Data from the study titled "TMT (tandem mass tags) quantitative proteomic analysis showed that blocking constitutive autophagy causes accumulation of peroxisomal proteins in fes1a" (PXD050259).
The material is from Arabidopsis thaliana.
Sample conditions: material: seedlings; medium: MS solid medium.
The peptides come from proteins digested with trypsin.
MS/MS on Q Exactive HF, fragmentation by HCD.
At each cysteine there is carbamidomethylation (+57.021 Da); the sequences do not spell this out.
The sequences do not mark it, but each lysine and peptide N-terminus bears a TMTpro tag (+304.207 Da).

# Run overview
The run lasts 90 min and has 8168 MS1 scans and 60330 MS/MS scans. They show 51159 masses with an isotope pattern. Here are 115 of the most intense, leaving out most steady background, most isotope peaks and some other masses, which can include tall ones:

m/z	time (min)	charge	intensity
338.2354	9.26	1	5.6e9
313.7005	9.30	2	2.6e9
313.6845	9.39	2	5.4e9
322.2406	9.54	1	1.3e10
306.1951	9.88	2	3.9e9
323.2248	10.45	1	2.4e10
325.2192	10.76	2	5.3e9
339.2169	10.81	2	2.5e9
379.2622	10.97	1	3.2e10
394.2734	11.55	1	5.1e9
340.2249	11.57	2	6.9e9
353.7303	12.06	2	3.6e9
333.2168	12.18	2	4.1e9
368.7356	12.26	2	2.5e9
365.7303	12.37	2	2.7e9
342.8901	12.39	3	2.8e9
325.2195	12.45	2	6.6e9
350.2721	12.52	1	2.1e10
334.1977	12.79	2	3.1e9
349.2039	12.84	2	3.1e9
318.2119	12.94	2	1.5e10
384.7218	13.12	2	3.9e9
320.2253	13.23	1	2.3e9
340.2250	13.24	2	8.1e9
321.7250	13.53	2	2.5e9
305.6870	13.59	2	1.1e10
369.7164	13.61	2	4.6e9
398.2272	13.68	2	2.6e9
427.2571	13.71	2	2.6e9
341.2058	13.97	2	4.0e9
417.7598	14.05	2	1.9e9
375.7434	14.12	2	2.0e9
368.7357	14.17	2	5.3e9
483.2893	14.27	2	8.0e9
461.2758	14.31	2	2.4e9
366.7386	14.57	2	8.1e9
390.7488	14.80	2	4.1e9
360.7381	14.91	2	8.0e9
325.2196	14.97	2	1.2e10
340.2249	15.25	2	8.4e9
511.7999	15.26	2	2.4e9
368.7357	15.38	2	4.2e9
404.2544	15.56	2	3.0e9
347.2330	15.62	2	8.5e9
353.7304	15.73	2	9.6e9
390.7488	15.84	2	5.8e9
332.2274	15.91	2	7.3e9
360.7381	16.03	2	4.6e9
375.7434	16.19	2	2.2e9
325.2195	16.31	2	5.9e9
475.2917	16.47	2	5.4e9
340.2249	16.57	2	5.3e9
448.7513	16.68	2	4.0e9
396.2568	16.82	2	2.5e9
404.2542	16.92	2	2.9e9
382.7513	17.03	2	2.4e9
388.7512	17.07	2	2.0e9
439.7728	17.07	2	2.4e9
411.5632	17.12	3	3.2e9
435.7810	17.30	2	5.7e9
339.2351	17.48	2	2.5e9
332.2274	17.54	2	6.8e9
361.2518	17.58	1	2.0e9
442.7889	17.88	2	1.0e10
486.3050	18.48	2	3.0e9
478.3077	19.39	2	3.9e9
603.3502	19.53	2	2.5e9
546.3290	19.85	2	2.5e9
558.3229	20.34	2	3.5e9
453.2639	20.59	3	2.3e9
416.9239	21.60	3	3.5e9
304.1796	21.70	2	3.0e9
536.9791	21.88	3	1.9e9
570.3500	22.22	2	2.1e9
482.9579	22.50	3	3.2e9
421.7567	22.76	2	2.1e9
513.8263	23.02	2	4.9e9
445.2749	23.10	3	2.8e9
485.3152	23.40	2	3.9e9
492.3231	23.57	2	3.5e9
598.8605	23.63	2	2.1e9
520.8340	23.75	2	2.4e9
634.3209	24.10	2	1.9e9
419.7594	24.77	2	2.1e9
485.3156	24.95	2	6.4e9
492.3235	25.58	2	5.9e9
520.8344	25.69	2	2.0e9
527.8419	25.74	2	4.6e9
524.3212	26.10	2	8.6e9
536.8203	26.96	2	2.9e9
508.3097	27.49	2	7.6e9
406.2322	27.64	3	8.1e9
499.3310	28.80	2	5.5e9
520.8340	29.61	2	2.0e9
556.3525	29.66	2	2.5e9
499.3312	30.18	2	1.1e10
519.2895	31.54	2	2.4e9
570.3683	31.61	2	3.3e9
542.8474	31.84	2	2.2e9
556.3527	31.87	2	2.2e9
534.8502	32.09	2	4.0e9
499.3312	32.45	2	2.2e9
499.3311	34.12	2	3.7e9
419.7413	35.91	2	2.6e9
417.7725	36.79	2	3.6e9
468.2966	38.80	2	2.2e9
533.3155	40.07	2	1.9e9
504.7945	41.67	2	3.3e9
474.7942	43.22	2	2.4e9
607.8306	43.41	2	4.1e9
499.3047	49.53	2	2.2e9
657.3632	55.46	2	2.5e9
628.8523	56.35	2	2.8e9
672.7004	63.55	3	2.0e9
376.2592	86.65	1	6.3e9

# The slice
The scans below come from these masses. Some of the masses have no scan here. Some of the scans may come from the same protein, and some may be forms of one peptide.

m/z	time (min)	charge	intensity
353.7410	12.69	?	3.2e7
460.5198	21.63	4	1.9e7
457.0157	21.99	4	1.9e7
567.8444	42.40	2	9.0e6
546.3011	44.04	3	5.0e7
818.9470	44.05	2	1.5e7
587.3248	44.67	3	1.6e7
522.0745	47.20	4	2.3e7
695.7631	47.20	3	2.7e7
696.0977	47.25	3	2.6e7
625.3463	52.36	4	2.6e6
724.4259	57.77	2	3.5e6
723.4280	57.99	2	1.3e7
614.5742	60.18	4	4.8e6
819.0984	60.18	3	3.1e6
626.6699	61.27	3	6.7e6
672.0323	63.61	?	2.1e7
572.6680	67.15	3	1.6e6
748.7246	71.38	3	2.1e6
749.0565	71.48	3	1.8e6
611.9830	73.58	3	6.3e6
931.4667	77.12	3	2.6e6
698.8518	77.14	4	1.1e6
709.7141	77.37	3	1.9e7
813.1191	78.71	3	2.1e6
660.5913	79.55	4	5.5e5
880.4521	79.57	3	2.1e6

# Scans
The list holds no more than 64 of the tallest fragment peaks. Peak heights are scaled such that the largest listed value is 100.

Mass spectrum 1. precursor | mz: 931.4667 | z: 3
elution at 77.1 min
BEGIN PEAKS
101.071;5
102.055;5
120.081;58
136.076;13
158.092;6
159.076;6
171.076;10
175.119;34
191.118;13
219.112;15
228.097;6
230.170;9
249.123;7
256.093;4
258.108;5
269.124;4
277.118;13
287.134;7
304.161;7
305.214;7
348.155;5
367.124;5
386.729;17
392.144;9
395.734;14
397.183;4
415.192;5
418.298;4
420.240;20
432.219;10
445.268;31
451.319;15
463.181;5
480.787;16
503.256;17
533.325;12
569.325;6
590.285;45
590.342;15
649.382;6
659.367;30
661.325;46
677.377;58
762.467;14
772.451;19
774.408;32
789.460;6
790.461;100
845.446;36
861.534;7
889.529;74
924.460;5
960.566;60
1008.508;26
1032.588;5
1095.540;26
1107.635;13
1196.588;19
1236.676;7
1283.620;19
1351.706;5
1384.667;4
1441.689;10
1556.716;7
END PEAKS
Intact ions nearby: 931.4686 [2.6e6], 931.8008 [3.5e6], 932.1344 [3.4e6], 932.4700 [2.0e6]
Fragment ions: 175.119 y1, 304.161 y2, 432.219 y3, 503.256 y4, 590.285 y5, 661.325 y6, 774.408 y7, 845.446 y8, 1008.508 y9, 1095.540 y10, 1196.588 y11, 1283.620 y12, 1384.667 y13, 1441.689 y14, 1556.716 y15, 420.240 b1, 533.325 b2, 590.342 b3, 677.377 b4, 790.461 b5, 889.529 b6, 960.566 b7, 1107.635 b8, 1236.676 b9, 1351.706 b10, 158.092 y1-NH3, 287.134 y2-NH3, 415.192 y3-NH3, 659.367 b4-H2O, 772.451 b5-H2O, 649.382 a4, 762.467 a5, 861.534 a6, 159.076 internal GT, 191.118 internal AF-CO, 219.112 internal AF, 249.123 internal FE-CO, 258.108 internal QE, 277.118 internal FE, 348.155 internal AFE, 392.144 internal FED, 463.181 internal AFED, 101.071 imm(Q), 102.055 imm(E), 120.081 imm(F), 136.076 imm(Y), 305.214 intact tag
Sequence: DLGSLVAFEDGTSTSYALASAQER
Estimated probability: 0.99

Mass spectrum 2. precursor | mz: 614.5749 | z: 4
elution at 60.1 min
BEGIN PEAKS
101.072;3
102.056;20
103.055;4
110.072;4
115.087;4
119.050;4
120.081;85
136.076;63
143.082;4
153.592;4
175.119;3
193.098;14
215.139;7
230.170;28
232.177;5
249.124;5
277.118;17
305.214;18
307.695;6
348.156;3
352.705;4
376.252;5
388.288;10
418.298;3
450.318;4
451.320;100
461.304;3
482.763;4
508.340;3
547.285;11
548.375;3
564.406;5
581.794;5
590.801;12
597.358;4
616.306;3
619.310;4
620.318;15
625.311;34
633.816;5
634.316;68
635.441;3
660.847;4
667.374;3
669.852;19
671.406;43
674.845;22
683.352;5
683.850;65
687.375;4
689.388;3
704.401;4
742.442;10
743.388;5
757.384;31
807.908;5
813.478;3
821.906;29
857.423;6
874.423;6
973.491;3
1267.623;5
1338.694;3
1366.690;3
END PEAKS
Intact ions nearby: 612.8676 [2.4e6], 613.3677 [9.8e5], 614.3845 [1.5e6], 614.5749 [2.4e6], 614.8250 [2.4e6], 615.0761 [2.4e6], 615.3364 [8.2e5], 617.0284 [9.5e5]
Fragment ions: 451.320 y1, 307.695 y2++, 671.406 y3, 742.442 y4, 813.478 y5, 704.401 b4, 352.705 b4++, 482.763 b6++, 547.285 b7++, 590.801 b8++, 1267.623 b9, 634.316 b9++, 1366.690 b10, 683.850 b10++, 757.384 b11++, 821.906 b12++, 857.423 b13++, 597.358 y2-NH3, 687.375 b4-NH3, 581.794 b8-H2O++, 625.311 b9-H2O++, 674.845 b10-H2O++, 1338.694 a10, 115.087 internal AA-CO, 143.082 internal AA, 249.124 internal FE-CO, 277.118 internal FE, 348.156 internal FEA, 102.056 imm(E), 120.081 imm(F), 136.076 imm(Y), 305.214 intact tag
Sequence: GRGEPYESSVFEAAGYK
Estimated probability: 0.99

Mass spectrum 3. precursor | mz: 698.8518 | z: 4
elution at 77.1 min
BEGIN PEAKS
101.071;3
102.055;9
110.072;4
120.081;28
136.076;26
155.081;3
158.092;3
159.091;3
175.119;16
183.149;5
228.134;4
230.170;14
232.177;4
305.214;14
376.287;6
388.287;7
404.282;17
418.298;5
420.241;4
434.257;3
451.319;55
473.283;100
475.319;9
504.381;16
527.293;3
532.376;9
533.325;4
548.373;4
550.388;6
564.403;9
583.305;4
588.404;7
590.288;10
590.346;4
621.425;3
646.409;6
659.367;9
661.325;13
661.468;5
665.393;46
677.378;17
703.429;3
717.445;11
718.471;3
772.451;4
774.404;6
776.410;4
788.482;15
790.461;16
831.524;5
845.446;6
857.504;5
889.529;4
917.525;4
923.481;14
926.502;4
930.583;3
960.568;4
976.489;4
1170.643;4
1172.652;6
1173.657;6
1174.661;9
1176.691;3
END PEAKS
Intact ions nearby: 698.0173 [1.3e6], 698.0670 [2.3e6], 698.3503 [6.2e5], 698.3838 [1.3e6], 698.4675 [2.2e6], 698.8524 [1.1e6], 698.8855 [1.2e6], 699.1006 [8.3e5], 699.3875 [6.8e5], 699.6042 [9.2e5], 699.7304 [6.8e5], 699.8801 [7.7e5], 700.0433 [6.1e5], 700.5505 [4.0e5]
Same neutral mass as scan 1, at another charge and at about the same time. Shared peaks include scan 1's b5, b6, b7, y1, y5, y6, y7 and y8.
Fragment ions: 175.119 y1, 590.288 y5, 661.325 y6, 774.404 y7, 845.446 y8, 420.241 b1, 533.325 b2, 590.346 b3, 677.378 b4, 790.461 b5, 889.529 b6, 960.568 b7, 158.092 y1-NH3, 659.367 b4-H2O, 772.451 b5-H2O, 101.071 imm(Q), 102.055 imm(E), 120.081 imm(F), 136.076 imm(Y), 305.214 intact tag
Sequence: DLGSLVAFEDGTSTSYALASAQER
Estimated probability: 0.99

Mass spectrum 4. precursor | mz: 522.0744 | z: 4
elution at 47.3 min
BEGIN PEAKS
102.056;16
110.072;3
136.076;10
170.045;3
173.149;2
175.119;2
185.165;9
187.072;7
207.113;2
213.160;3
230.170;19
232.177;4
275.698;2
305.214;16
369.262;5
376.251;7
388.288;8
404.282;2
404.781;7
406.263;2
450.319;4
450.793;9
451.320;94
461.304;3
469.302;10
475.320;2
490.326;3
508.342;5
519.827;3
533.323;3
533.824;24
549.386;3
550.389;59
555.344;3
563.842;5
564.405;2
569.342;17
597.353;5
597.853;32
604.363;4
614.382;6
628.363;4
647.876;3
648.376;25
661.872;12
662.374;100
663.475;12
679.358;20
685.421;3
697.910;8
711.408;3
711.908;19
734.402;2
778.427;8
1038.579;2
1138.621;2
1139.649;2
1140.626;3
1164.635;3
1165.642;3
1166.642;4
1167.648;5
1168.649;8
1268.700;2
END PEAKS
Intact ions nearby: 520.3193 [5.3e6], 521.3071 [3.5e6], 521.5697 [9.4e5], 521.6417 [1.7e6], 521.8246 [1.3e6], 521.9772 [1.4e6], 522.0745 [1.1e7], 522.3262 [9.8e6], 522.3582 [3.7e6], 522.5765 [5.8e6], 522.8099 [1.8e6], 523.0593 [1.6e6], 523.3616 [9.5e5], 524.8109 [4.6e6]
Fragment ions: 451.320 y1, 550.389 y2, 275.698 y2++, 663.475 y3, 376.251 b1, 404.781 b2++, 469.302 b3++, 533.824 b4++, 569.342 b5++, 597.853 b6++, 662.374 b7++, 711.908 b8++, 185.165 internal VI-CO, 187.072 internal GE, 213.160 internal VI, 102.056 imm(E), 305.214 intact tag
Sequence: AKEEAGEVIVK
Estimated probability: 0.99

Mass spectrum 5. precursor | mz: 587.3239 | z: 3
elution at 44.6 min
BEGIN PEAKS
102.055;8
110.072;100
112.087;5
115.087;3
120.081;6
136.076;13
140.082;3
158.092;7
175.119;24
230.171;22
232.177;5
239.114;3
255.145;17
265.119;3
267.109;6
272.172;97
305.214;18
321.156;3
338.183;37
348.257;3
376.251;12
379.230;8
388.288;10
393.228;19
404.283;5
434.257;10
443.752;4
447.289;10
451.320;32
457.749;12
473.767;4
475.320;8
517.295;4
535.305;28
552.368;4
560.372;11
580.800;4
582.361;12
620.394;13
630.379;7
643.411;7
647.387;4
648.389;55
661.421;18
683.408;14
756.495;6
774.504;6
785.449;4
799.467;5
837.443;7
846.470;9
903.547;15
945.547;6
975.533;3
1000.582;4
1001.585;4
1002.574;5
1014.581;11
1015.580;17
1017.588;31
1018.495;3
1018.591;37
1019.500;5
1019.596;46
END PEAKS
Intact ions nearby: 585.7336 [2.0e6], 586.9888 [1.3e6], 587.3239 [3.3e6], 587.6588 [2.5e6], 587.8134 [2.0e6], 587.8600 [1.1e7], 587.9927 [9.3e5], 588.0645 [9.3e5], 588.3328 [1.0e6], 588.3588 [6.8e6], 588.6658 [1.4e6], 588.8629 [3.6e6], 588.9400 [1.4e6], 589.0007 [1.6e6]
Fragment ions: 451.320 y1, 582.361 y2, 683.408 y3, 846.470 y4, 434.257 b1, 535.305 b2, 648.389 b3, 785.449 b4, 393.228 b4++, 457.749 b5++, 517.295 b2-H2O, 630.379 b3-H2O, 580.800 b7-H2O++, 620.394 a3, 102.055 imm(E), 110.072 imm(H), 136.076 imm(Y), 305.214 intact tag
Sequence: ETLHEYTMK
Estimated probability: 0.99
Further peaks fit a co-eluting peptide: AALTIEPR (2+), giving 175.119 y1, 272.172 y2, 447.289 b2, 560.372 b3, 661.421 b4, 774.504 b5, 799.467 y7, 903.547 b6

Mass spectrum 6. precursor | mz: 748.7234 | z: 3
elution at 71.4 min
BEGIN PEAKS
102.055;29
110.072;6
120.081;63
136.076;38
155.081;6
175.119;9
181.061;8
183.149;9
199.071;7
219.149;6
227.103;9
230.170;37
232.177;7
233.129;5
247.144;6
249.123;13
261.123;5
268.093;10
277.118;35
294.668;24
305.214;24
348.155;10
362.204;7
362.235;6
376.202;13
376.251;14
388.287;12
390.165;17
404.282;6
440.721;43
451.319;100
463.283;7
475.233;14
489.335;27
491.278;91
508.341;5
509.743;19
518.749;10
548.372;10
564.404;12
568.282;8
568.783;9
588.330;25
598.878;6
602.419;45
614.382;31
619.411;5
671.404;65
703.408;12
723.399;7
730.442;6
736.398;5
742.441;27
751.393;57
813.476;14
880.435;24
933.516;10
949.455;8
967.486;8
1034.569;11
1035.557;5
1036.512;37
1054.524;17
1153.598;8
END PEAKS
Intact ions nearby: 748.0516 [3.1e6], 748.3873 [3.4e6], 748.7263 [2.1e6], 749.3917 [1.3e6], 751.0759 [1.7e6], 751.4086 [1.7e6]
Fragment ions: 451.319 y1, 614.382 y2, 671.404 y3, 742.441 y4, 813.476 y5, 362.235 b1, 491.278 b2, 588.330 b3, 751.393 b4, 880.435 b5, 949.455 b6-H2O, 463.283 a2, 723.399 a4, 219.149 internal VF-CO, 227.103 internal EP, 233.129 internal PY-CO, 247.144 internal VF, 249.123 internal FE-CO, 261.123 internal PY, 277.118 internal FE, 348.155 internal FEA, 390.165 internal EPY, 102.055 imm(E), 120.081 imm(F), 136.076 imm(Y), 305.214 intact tag
Sequence: GEPYESSVFEAAGYK isolated at M+2
Estimated probability: 0.99

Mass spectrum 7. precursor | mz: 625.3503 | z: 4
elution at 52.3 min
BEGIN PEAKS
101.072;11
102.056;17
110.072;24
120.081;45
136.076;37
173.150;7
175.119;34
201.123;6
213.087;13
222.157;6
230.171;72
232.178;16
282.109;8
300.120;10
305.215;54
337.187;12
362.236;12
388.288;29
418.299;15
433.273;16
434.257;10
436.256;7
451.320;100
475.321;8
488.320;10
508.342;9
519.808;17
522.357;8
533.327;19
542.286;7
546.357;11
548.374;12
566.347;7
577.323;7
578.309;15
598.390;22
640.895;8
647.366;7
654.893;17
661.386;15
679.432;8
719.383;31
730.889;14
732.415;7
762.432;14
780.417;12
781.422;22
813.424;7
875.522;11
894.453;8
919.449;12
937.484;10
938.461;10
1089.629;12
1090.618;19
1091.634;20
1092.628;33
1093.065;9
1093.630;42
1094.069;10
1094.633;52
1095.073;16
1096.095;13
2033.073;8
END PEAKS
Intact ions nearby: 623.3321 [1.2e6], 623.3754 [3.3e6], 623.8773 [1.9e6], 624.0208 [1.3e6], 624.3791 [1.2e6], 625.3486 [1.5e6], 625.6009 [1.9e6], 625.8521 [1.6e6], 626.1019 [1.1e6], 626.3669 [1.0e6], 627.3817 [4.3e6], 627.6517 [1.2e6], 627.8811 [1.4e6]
Fragment ions: 451.320 y1, 598.390 y2, 730.889 y9++, 362.236 b1, 519.808 b4++, 577.323 b5++, 542.286 b9+++, 894.453 b10++, 102.056 imm(E), 120.081 imm(F), 136.076 imm(Y), 305.215 intact tag
Sequence: GKEDDRGEEYLFK
Estimated probability: 0.99
Further peaks fit a co-eluting peptide: GIASELVTR (2+), giving 175.119 y1, 475.321 b2, 488.320 y4, 546.357 b3, 762.432 b5, 875.522 b6

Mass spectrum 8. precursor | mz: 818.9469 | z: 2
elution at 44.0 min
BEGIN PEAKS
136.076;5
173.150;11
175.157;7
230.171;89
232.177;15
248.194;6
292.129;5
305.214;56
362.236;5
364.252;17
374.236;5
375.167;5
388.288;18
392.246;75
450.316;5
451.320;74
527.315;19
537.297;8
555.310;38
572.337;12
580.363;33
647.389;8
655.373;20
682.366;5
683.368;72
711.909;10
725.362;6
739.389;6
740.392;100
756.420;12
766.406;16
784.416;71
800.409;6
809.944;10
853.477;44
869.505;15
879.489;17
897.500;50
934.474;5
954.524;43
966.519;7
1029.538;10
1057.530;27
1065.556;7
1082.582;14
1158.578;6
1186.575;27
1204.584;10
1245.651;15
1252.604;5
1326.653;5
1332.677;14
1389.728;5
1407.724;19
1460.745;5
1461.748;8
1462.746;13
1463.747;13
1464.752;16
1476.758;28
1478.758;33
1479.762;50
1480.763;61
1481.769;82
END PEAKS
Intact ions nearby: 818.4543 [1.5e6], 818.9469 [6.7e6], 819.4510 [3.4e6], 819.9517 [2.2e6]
Fragment ions: 451.320 y1, 580.363 y2, 740.392 y3, 853.477 y4, 954.524 y5, 1082.582 y6, 1245.651 y7, 392.246 b1, 555.310 b2, 683.368 b3, 784.416 b4, 897.500 b5, 1057.530 b6, 1186.575 b7, 1065.556 y6-NH3, 537.297 b2-H2O, 766.406 b4-H2O, 879.489 b5-H2O, 364.252 a1, 527.315 a2, 655.373 a3, 756.420 a4, 869.505 a5, 1029.538 a6, 1158.578 a7, 809.944 parent-H2O++, 292.129 internal YQ, 375.167 internal TLC, 136.076 imm(Y), 305.214 intact tag
Sequence: SYQTLCEK
Estimated probability: 0.99

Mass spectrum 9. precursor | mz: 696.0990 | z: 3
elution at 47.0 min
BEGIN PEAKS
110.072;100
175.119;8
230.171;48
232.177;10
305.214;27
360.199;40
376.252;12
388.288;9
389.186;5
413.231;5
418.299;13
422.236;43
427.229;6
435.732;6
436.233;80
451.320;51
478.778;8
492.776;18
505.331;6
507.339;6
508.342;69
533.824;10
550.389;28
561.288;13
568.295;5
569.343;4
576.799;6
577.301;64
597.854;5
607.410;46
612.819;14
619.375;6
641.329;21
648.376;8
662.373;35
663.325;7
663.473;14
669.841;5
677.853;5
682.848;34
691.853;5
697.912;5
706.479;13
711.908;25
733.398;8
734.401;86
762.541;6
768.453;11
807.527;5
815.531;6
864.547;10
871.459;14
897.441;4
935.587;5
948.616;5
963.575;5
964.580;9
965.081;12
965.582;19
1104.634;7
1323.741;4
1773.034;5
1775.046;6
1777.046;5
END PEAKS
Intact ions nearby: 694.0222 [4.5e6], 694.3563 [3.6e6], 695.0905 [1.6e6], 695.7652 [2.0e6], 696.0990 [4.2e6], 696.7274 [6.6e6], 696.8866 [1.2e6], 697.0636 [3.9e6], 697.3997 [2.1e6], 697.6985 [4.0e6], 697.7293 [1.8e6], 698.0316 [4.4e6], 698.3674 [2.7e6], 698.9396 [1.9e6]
Fragment ions: 451.320 y1, 550.389 y2, 663.473 y3, 762.541 y4, 376.252 b1, 533.824 b4++, 569.343 b5++, 597.854 b6++, 1323.741 b7, 662.373 b7++, 711.908 b8++, 768.453 b9++, 305.214 intact tag
Sequence: AKEEAGEVIVK isolated at M+1
Estimated probability: 0.99

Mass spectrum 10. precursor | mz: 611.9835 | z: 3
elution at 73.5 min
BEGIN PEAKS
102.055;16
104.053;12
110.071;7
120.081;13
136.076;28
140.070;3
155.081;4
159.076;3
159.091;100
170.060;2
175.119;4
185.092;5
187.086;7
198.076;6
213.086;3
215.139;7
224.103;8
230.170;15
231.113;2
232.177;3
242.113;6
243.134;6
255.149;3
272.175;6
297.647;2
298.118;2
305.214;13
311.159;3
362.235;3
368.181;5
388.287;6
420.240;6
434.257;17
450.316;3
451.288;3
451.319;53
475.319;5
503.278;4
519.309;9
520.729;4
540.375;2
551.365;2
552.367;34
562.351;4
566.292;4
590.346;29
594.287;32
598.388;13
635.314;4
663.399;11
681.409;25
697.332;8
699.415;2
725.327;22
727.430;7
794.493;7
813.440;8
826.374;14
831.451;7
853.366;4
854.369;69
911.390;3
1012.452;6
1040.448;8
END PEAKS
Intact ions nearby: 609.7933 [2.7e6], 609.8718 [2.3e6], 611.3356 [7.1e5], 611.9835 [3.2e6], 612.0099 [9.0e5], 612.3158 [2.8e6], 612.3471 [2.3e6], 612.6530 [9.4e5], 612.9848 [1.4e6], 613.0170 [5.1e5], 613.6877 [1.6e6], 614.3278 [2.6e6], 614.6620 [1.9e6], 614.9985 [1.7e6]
Fragment ions: 451.319 y1, 552.367 y2, 681.409 y3, 794.493 y4, 434.257 b1, 594.287 b2, 725.327 b3, 854.369 b4, 1040.448 b5, 663.399 y3-H2O, 566.292 a2, 697.332 a3, 826.374 a4, 1012.452 a5, 215.139 internal LE-CO, 243.134 internal LE, 102.055 imm(E), 104.053 imm(M), 159.091 imm(W), 305.214 intact tag
Sequence: ECMEWLETK
Estimated probability: 0.99

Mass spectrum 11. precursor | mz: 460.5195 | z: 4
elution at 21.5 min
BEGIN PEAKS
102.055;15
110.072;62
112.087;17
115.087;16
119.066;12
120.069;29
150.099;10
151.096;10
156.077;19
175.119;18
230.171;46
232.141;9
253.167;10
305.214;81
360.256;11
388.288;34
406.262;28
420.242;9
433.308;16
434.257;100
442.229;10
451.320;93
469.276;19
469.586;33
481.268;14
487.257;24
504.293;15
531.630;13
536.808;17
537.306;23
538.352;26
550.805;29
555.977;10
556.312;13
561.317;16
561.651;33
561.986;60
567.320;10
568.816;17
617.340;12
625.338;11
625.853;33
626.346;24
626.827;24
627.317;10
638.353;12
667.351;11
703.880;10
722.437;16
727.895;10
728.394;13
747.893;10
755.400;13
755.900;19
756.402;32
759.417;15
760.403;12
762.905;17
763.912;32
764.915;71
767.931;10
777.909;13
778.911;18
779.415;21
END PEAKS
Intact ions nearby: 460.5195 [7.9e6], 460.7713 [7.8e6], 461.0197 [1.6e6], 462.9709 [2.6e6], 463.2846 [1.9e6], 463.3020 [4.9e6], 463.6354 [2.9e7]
Fragment ions: 451.320 y1, 538.352 y2, 722.437 y4, 504.293 y6++, 568.816 y7++, 469.276 y9+++, 434.257 b1, 481.268 b5++, 433.308 y1-H2O, 638.353 y8-NH3++, 550.805 b6-NH3++, 406.262 a1, 102.055 imm(E), 112.087 imm(R-NH3), 305.214 intact tag
Sequence: ELREERPSSK
Estimated probability: 0.99

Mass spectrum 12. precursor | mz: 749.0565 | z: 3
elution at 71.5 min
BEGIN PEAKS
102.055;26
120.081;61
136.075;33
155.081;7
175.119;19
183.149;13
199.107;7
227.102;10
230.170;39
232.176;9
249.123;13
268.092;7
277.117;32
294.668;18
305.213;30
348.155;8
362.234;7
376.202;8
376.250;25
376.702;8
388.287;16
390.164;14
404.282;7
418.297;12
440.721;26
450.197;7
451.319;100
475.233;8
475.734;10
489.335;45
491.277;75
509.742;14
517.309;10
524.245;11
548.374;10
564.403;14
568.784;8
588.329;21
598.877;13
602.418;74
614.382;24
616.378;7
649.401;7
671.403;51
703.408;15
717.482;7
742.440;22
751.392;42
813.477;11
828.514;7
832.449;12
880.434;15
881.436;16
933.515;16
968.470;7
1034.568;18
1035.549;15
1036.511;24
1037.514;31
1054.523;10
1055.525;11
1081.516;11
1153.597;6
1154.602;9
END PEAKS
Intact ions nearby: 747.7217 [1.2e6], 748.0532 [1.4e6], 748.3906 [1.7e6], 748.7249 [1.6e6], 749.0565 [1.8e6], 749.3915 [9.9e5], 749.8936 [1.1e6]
Fragment ions: 451.319 y1, 614.382 y2, 671.403 y3, 742.440 y4, 813.477 y5, 362.234 b1, 491.277 b2, 588.329 b3, 751.392 b4, 880.434 b5, 348.155 internal FEA, 390.164 internal EPY, 102.055 imm(E), 120.081 imm(F), 136.075 imm(Y), 305.213 intact tag, 881.436 b5 isotope
Sequence: GEPYESSVFEAAGYK isolated at M+3
Estimated probability: 0.99

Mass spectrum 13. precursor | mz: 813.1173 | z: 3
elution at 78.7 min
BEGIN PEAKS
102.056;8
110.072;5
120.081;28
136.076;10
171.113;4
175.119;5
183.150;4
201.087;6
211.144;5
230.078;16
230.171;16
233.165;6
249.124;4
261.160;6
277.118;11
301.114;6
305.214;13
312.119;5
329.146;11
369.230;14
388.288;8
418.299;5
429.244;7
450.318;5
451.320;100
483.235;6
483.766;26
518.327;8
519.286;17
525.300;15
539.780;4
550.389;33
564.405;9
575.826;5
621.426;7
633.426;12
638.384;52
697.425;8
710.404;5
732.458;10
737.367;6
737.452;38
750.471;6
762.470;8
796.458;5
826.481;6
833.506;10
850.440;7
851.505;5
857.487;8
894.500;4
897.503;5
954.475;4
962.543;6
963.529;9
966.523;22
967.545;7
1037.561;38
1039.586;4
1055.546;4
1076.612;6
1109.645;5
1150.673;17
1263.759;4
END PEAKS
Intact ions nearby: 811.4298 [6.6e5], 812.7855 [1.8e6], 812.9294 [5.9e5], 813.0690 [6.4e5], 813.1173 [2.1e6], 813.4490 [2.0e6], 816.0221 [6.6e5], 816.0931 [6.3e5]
Fragment ions: 451.320 y1, 550.389 y2, 697.425 y3, 897.503 y5, 525.300 b2, 638.384 b3, 737.452 b4, 966.523 b6, 1037.561 b7, 633.426 y3-CH4SO, 762.470 y4-CH4SO, 833.506 y5-CH4SO, 962.543 y6-CH4SO, 201.087 internal EA, 230.078 internal ND, 233.165 internal IF-CO, 249.124 internal FE-CO, 261.160 internal IF, 277.118 internal FE, 301.114 internal NDA, 329.146 internal VND, 102.056 imm(E), 120.081 imm(F), 136.076 imm(Y), 305.214 intact tag
Sequence: GYLVNDAIIFEAEM(ox)VK isolated at M+1
Estimated probability: 0.99

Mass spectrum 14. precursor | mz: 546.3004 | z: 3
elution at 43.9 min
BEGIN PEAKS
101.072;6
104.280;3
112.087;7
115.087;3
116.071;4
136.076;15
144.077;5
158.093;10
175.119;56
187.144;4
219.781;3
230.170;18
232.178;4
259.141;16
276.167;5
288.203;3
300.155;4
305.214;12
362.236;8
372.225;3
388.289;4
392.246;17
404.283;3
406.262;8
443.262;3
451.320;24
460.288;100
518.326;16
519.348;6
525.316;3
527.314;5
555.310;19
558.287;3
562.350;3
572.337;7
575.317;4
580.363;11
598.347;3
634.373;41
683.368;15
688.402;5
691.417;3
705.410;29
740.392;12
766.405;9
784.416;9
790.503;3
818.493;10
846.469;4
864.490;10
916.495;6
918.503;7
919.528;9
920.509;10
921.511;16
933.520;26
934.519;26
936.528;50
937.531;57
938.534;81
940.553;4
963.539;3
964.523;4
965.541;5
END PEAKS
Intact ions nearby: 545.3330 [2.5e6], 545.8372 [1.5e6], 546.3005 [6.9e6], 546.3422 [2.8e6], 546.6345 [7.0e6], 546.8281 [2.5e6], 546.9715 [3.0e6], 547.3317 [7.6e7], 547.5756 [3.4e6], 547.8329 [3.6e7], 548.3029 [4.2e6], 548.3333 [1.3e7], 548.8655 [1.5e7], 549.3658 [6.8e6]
Same neutral mass as scan 8, at another charge and at about the same time. Recurring here: scan 8's b1, b2, b3, b4, y1, y2 and y3.
Fragment ions: 451.320 y1, 580.363 y2, 740.392 y3, 392.246 b1, 555.310 b2, 683.368 b3, 784.416 b4, 562.350 y2-H2O, 766.405 b4-H2O, 527.314 a2, 101.072 imm(Q), 136.076 imm(Y), 305.214 intact tag
Sequence: SYQTLCEK
Estimated probability: 0.99

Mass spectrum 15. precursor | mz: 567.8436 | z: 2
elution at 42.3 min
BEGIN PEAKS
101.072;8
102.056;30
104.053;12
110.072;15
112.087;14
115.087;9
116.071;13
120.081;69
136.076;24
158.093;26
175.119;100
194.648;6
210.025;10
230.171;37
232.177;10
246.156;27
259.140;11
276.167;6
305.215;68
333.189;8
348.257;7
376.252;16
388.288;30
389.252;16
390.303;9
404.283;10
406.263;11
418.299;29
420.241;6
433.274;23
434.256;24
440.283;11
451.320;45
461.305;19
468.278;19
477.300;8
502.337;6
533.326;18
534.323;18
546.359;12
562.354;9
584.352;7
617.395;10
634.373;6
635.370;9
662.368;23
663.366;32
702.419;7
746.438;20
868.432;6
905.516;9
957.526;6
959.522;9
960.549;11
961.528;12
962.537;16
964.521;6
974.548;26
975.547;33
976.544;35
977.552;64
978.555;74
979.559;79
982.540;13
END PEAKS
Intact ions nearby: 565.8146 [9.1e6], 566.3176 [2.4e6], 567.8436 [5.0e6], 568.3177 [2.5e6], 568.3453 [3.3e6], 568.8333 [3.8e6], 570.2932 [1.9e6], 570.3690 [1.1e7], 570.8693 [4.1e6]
Fragment ions: 175.119 y1, 276.167 y2, 389.252 y3, 702.419 y6, 433.274 b1, 546.359 b2, 617.395 b3, 746.438 b4, 158.093 y1-NH3, 259.140 y2-NH3, 101.072 imm(Q), 102.056 imm(E), 112.087 imm(R-NH3), 305.215 intact tag
Sequence: QIAELTR
Estimated probability: 0.80

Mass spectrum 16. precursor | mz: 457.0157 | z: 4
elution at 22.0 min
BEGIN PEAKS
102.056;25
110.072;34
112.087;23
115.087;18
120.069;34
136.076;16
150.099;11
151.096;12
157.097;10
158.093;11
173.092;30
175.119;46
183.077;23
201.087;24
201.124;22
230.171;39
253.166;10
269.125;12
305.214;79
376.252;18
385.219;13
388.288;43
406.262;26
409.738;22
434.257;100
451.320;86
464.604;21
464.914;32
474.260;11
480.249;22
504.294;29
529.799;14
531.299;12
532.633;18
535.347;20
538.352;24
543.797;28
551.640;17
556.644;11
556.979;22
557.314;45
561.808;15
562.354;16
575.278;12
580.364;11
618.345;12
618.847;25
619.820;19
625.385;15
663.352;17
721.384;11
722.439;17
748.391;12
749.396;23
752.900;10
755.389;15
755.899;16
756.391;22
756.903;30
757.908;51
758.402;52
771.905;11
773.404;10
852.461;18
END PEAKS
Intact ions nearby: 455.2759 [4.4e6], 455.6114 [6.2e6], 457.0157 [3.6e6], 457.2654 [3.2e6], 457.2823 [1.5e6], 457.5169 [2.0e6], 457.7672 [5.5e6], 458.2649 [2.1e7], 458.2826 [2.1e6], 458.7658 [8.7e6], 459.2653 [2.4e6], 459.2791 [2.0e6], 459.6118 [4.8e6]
Fragment ions: 451.320 y1, 538.352 y2, 625.385 y3, 722.439 y4, 504.294 y6++, 561.808 y7++, 464.604 y9+++, 434.257 b1, 409.738 b4++, 474.260 b5++, 543.797 b6-NH3++, 406.262 a1, 385.219 internal LRD, 102.056 imm(E), 112.087 imm(R-NH3), 305.214 intact tag
Sequence: ELRDERPSSK
Estimated probability: 0.99

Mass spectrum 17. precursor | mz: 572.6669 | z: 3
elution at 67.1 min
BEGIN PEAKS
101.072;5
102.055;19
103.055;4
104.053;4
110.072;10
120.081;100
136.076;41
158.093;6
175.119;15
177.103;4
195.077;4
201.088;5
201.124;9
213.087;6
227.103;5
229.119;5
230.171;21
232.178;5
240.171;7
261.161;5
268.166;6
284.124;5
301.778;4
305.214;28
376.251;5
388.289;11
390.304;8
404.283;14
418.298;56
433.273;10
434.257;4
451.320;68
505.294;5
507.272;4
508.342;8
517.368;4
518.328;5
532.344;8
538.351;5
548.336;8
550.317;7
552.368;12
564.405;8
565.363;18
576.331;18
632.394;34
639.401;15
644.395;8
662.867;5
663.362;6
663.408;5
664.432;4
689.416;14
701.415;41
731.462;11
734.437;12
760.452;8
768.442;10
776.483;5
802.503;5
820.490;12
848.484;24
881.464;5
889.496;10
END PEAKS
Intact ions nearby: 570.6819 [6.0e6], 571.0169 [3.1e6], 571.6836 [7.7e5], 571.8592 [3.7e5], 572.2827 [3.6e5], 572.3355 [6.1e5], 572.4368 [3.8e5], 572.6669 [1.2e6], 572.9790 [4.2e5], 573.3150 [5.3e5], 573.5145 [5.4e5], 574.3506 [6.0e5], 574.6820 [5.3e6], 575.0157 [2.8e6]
Fragment ions: 451.320 y1, 552.368 y2, 639.401 y3, 768.442 y4, 434.257 y5++, 418.298 b1, 644.395 b3, 701.415 b4, 848.484 b5, 390.304 a1, 820.490 a5, 201.124 internal VE-CO, 227.103 internal PE, 229.119 internal VE, 284.124 internal PEG, 102.055 imm(E), 120.081 imm(F), 305.214 intact tag
Sequence: LPEGFVESTK isolated at M+1
Estimated probability: 0.99

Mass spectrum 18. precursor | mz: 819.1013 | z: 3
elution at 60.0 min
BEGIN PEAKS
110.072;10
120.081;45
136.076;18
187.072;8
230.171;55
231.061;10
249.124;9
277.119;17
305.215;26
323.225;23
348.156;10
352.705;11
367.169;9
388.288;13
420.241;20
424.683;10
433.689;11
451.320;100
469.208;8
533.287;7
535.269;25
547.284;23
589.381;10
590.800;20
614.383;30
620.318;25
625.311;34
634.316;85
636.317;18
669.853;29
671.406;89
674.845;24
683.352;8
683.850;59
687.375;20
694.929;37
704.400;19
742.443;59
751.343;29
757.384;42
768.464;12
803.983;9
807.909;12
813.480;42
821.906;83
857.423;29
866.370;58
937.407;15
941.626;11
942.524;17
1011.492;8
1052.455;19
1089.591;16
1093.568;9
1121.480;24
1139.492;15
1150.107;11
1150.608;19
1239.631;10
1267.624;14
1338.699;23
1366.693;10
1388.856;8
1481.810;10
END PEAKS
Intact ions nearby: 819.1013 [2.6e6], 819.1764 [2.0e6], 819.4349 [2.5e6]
Same neutral mass as scan 2, in a different charge state and at about the same time. The peaks in common include that scan's b10++, b11++, b12++, b13++, y1, y3, y4 and y5.
Fragment ions: 451.320 y1, 614.383 y2, 671.406 y3, 742.443 y4, 813.480 y5, 942.524 y6, 1089.591 y7, 704.400 b4, 352.705 b4++, 1093.568 b7, 547.284 b7++, 590.800 b8++, 1267.624 b9, 634.316 b9++, 1366.693 b10, 683.850 b10++, 757.384 b11++, 821.906 b12++, 857.423 b13++, 687.375 b4-NH3, 625.311 b9-H2O++, 674.845 b10-H2O++, 1239.631 a9, 1338.699 a10, 187.072 internal GE, 249.124 internal FE-CO, 277.119 internal FE, 348.156 internal FEA, 120.081 imm(F), 136.076 imm(Y), 305.215 intact tag
Sequence: GRGEPYESSVFEAAGYK
Estimated probability: 0.99

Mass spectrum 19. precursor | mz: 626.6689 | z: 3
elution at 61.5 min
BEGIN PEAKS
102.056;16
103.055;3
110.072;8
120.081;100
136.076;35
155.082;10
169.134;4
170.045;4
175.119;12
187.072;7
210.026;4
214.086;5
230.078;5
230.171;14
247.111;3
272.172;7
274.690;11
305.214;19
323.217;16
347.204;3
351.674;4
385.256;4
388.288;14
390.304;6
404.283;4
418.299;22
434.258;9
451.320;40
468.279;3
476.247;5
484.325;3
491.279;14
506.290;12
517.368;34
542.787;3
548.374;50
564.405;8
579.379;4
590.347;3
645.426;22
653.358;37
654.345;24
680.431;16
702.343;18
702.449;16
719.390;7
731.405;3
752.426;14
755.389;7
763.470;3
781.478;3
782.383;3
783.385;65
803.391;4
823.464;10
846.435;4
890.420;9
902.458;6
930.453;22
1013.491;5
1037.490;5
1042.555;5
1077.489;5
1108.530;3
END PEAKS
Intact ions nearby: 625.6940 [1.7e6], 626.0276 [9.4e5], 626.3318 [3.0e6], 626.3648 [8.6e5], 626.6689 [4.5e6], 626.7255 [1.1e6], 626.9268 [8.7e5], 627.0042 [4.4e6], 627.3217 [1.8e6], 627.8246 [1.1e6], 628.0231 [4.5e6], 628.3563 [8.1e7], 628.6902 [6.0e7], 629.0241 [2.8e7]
Fragment ions: 451.320 y1, 548.374 y2, 274.690 y2++, 645.426 y3, 323.217 y3++, 702.449 y4, 434.258 b1, 491.279 b2, 654.345 b3, 783.385 b4, 930.453 b5, 1077.489 b6, 1013.491 b6-CH4SO, 755.389 a4, 902.458 a5, 155.082 internal GP, 247.111 internal M(ox)V, 102.056 imm(E), 120.081 imm(F), 136.076 imm(Y), 305.214 intact tag
Sequence: EGYEFM(ox)VGPPK
Estimated probability: 0.99

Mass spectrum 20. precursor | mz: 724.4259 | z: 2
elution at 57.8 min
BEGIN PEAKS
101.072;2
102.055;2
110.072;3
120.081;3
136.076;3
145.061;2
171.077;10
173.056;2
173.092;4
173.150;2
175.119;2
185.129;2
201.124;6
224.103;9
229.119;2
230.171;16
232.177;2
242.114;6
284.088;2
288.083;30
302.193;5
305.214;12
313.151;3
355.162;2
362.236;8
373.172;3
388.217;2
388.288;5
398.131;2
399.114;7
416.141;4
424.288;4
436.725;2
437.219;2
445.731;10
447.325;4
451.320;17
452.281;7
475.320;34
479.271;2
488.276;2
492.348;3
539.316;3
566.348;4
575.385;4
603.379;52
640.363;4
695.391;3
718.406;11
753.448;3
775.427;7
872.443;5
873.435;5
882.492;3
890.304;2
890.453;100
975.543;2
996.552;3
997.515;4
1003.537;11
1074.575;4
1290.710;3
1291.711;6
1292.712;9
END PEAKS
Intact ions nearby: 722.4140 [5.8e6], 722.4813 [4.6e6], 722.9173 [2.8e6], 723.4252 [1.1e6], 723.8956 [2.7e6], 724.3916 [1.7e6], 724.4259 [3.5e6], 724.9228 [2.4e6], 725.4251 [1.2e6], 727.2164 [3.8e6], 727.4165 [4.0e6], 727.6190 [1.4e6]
Fragment ions: 451.320 y1, 566.348 y2, 695.391 y3, 996.552 y6, 452.281 b1, 539.316 b2, 640.363 b3, 753.448 b4, 882.492 b5, 997.515 b6, 424.288 a1, 102.055 imm(E), 120.081 imm(F), 305.214 intact tag
Sequence: FSTLEDK
Estimated probability: 0.90

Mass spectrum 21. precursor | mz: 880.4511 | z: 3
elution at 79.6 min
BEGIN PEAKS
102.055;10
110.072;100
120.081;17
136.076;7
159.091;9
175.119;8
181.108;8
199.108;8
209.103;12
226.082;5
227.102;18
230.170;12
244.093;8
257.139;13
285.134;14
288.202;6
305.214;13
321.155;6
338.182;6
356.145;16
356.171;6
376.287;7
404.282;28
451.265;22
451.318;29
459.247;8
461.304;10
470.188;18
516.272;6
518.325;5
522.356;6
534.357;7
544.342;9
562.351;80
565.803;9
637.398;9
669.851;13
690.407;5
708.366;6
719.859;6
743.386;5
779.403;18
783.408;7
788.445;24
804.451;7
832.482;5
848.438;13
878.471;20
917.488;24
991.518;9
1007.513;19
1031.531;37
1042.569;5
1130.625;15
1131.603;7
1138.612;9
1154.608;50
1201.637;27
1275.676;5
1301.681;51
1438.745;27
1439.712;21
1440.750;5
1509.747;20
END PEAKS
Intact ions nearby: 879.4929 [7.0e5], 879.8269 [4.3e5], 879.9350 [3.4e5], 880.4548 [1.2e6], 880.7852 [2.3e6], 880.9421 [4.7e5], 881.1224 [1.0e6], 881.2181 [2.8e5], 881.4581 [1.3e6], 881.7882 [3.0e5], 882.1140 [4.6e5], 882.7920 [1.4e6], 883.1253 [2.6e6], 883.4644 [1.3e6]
Fragment ions: 338.182 y2, 451.265 y3, 708.366 y5, 779.403 y6, 878.471 y7, 1007.513 y8, 719.859 y11++, 1509.747 y12, 404.282 b1, 461.304 b2, 562.351 b3, 788.445 b5, 917.488 b6, 1031.531 b7, 1201.637 b9, 669.851 b10++, 743.386 b11++, 321.155 y2-NH3, 544.342 b3-H2O, 376.287 a1, 534.357 a3, 181.108 internal AH-CO, 199.108 internal TP, 209.103 internal AH, 226.082 internal EN-H2O, 227.102 internal PE, 244.093 internal EN, 257.139 internal HF-CO, 285.134 internal HF, 356.145 internal PEE, 356.171 internal AHF, 470.188 internal PEEN, 102.055 imm(E), 110.072 imm(H), 120.081 imm(F), 136.076 imm(Y), 305.214 intact tag
Sequence: VGTPEENVAHFFEVAQEIRY
Estimated probability: 0.99

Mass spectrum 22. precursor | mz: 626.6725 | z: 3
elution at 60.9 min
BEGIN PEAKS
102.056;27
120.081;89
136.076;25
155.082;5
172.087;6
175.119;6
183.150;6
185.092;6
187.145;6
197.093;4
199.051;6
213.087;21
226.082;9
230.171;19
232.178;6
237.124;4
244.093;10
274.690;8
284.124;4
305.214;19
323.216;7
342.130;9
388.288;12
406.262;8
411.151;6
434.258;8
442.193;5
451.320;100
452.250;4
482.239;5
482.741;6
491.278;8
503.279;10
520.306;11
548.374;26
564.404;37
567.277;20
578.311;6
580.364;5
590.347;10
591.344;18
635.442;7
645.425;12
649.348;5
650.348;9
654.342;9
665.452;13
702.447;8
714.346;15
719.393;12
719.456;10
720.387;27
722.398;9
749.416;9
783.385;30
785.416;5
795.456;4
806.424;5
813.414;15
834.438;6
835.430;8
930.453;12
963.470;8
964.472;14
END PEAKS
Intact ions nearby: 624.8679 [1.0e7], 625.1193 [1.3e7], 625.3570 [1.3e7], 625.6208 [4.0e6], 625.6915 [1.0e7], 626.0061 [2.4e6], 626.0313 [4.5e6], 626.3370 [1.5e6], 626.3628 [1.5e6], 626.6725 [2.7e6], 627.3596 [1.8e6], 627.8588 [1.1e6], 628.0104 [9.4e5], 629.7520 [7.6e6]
Same precursor as scan 19. Shared peaks include scan 19's b4, b5, y1, y2, y2++, y3, y3++ and y4.
Fragment ions: 451.320 y1, 548.374 y2, 274.690 y2++, 645.425 y3, 323.216 y3++, 702.447 y4, 434.258 b1, 491.278 b2, 654.342 b3, 783.385 b4, 930.453 b5, 406.262 a1, 155.082 internal GP, 102.056 imm(E), 120.081 imm(F), 136.076 imm(Y), 305.214 intact tag
Sequence: EGYEFM(ox)VGPPK
Estimated probability: 0.99

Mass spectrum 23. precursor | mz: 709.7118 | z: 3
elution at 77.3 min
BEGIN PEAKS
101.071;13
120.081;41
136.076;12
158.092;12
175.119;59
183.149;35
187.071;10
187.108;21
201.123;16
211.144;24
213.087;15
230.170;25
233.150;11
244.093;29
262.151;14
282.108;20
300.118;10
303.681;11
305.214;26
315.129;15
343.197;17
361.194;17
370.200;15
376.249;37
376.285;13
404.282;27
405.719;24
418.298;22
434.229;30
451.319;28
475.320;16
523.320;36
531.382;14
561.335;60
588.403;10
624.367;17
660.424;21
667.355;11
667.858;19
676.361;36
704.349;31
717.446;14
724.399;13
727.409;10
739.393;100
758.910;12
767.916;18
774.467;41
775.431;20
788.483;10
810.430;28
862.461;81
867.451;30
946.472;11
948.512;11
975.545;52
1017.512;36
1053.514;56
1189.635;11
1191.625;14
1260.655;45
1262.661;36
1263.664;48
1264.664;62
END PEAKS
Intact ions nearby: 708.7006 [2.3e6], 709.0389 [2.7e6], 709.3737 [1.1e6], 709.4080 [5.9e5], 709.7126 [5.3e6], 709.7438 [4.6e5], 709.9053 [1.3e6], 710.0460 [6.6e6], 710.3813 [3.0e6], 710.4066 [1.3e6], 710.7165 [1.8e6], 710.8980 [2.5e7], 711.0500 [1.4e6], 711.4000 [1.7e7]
Fragment ions: 175.119 y1, 262.151 y2, 561.335 y5, 676.361 y6, 775.431 y7, 862.461 y8, 975.545 y9, 1189.635 y11, 376.249 b1, 523.320 b2, 624.367 b3, 739.393 b4, 810.430 b5, 867.451 b6, 1053.514 b8, 158.092 y1-NH3, 187.071 internal DA, 187.108 internal SV, 201.123 internal LS, 244.093 internal DAG, 315.129 internal DAGA, 120.081 imm(F), 305.214 intact tag
Sequence: AFTDAGADVLSVDSLVSR
Estimated probability: 0.99

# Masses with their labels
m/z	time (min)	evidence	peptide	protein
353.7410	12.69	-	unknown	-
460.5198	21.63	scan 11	ELREERPSSK	TRAF-like family protein (A0A1P8BA53)
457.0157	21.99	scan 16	ELRDERPSSK	a variant or close relative of TRAF-like family protein (A0A1P8BA53)
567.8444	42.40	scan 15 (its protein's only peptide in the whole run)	QIAELTR (uncertain)	CHR24, if the peptide is right (rests on one peptide)
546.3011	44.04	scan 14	SYQTLCEK	HEME2
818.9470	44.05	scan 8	SYQTLCEK	HEME2
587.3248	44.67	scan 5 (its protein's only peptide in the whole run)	ETLHEYTMK	Fe2OG dioxygenase domain-containing protein (A0A178UFR6) (rests on one peptide)
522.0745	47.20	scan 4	AKEEAGEVIVK	UGT74B1
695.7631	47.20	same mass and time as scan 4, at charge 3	AKEEAGEVIVK	UGT74B1
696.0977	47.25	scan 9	AKEEAGEVIVK isolated at M+1	UGT74B1
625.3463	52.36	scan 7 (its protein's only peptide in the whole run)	GKEDDRGEEYLFK	RABA5B (rests on one peptide)
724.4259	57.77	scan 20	FSTLEDK	TRAF-like family protein (A0A1P8BA53)
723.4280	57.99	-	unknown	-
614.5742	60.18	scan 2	GRGEPYESSVFEAAGYK	TRAF-like family protein (A0A1P8BA53)
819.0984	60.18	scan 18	GRGEPYESSVFEAAGYK	TRAF-like family protein (A0A1P8BA53)
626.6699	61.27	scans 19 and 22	EGYEFM(ox)VGPPK	SVR3
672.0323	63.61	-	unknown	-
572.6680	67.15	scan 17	LPEGFVESTK isolated at M+1	UGT74B1
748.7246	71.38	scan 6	GEPYESSVFEAAGYK isolated at M+2	TRAF-like family protein (A0A1P8BA53)
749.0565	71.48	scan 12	GEPYESSVFEAAGYK isolated at M+3	TRAF-like family protein (A0A1P8BA53)
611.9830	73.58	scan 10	ECMEWLETK	UGT74B1
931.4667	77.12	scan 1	DLGSLVAFEDGTSTSYALASAQER	SVR3
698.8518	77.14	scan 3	DLGSLVAFEDGTSTSYALASAQER	SVR3
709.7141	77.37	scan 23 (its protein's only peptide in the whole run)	AFTDAGADVLSVDSLVSR	hypothetical protein (A0A7G2EH17) (rests on one peptide)
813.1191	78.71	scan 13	GYLVNDAIIFEAEM(ox)VK isolated at M+1	TRAF-like family protein (A0A1P8BA53)
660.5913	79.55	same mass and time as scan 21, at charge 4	VGTPEENVAHFFEVAQEIRY	HEME2
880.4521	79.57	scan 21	VGTPEENVAHFFEVAQEIRY	HEME2

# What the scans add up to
- Scans 1, 3, 19 and 22: 2 peptides of Putative elongation factor TypA-like SVR3, chloroplastic (SVR3, F4K410). These scans cover residues 453-463 and 561-584 of its 675 residues.
- Scans 2, 6, 11, 12, 13, 16, 18 and 20: 6 peptides of TRAF-like family protein (At5g26280, A0A1P8BA53) or of its close relatives.
- Scans 4, 9, 10 and 17: 3 peptides of UDP-glycosyltransferase 74B1 (UGT74B1, O48676). These scans cover residues 264-272, 319-328 and 396-406 of its 460 residues.
- Scans 8, 14 and 21: 2 peptides of Uroporphyrinogen decarboxylase 2, chloroplastic (HEME2, O22886). These scans cover residues 82-89 and 375-394 of its 394 residues.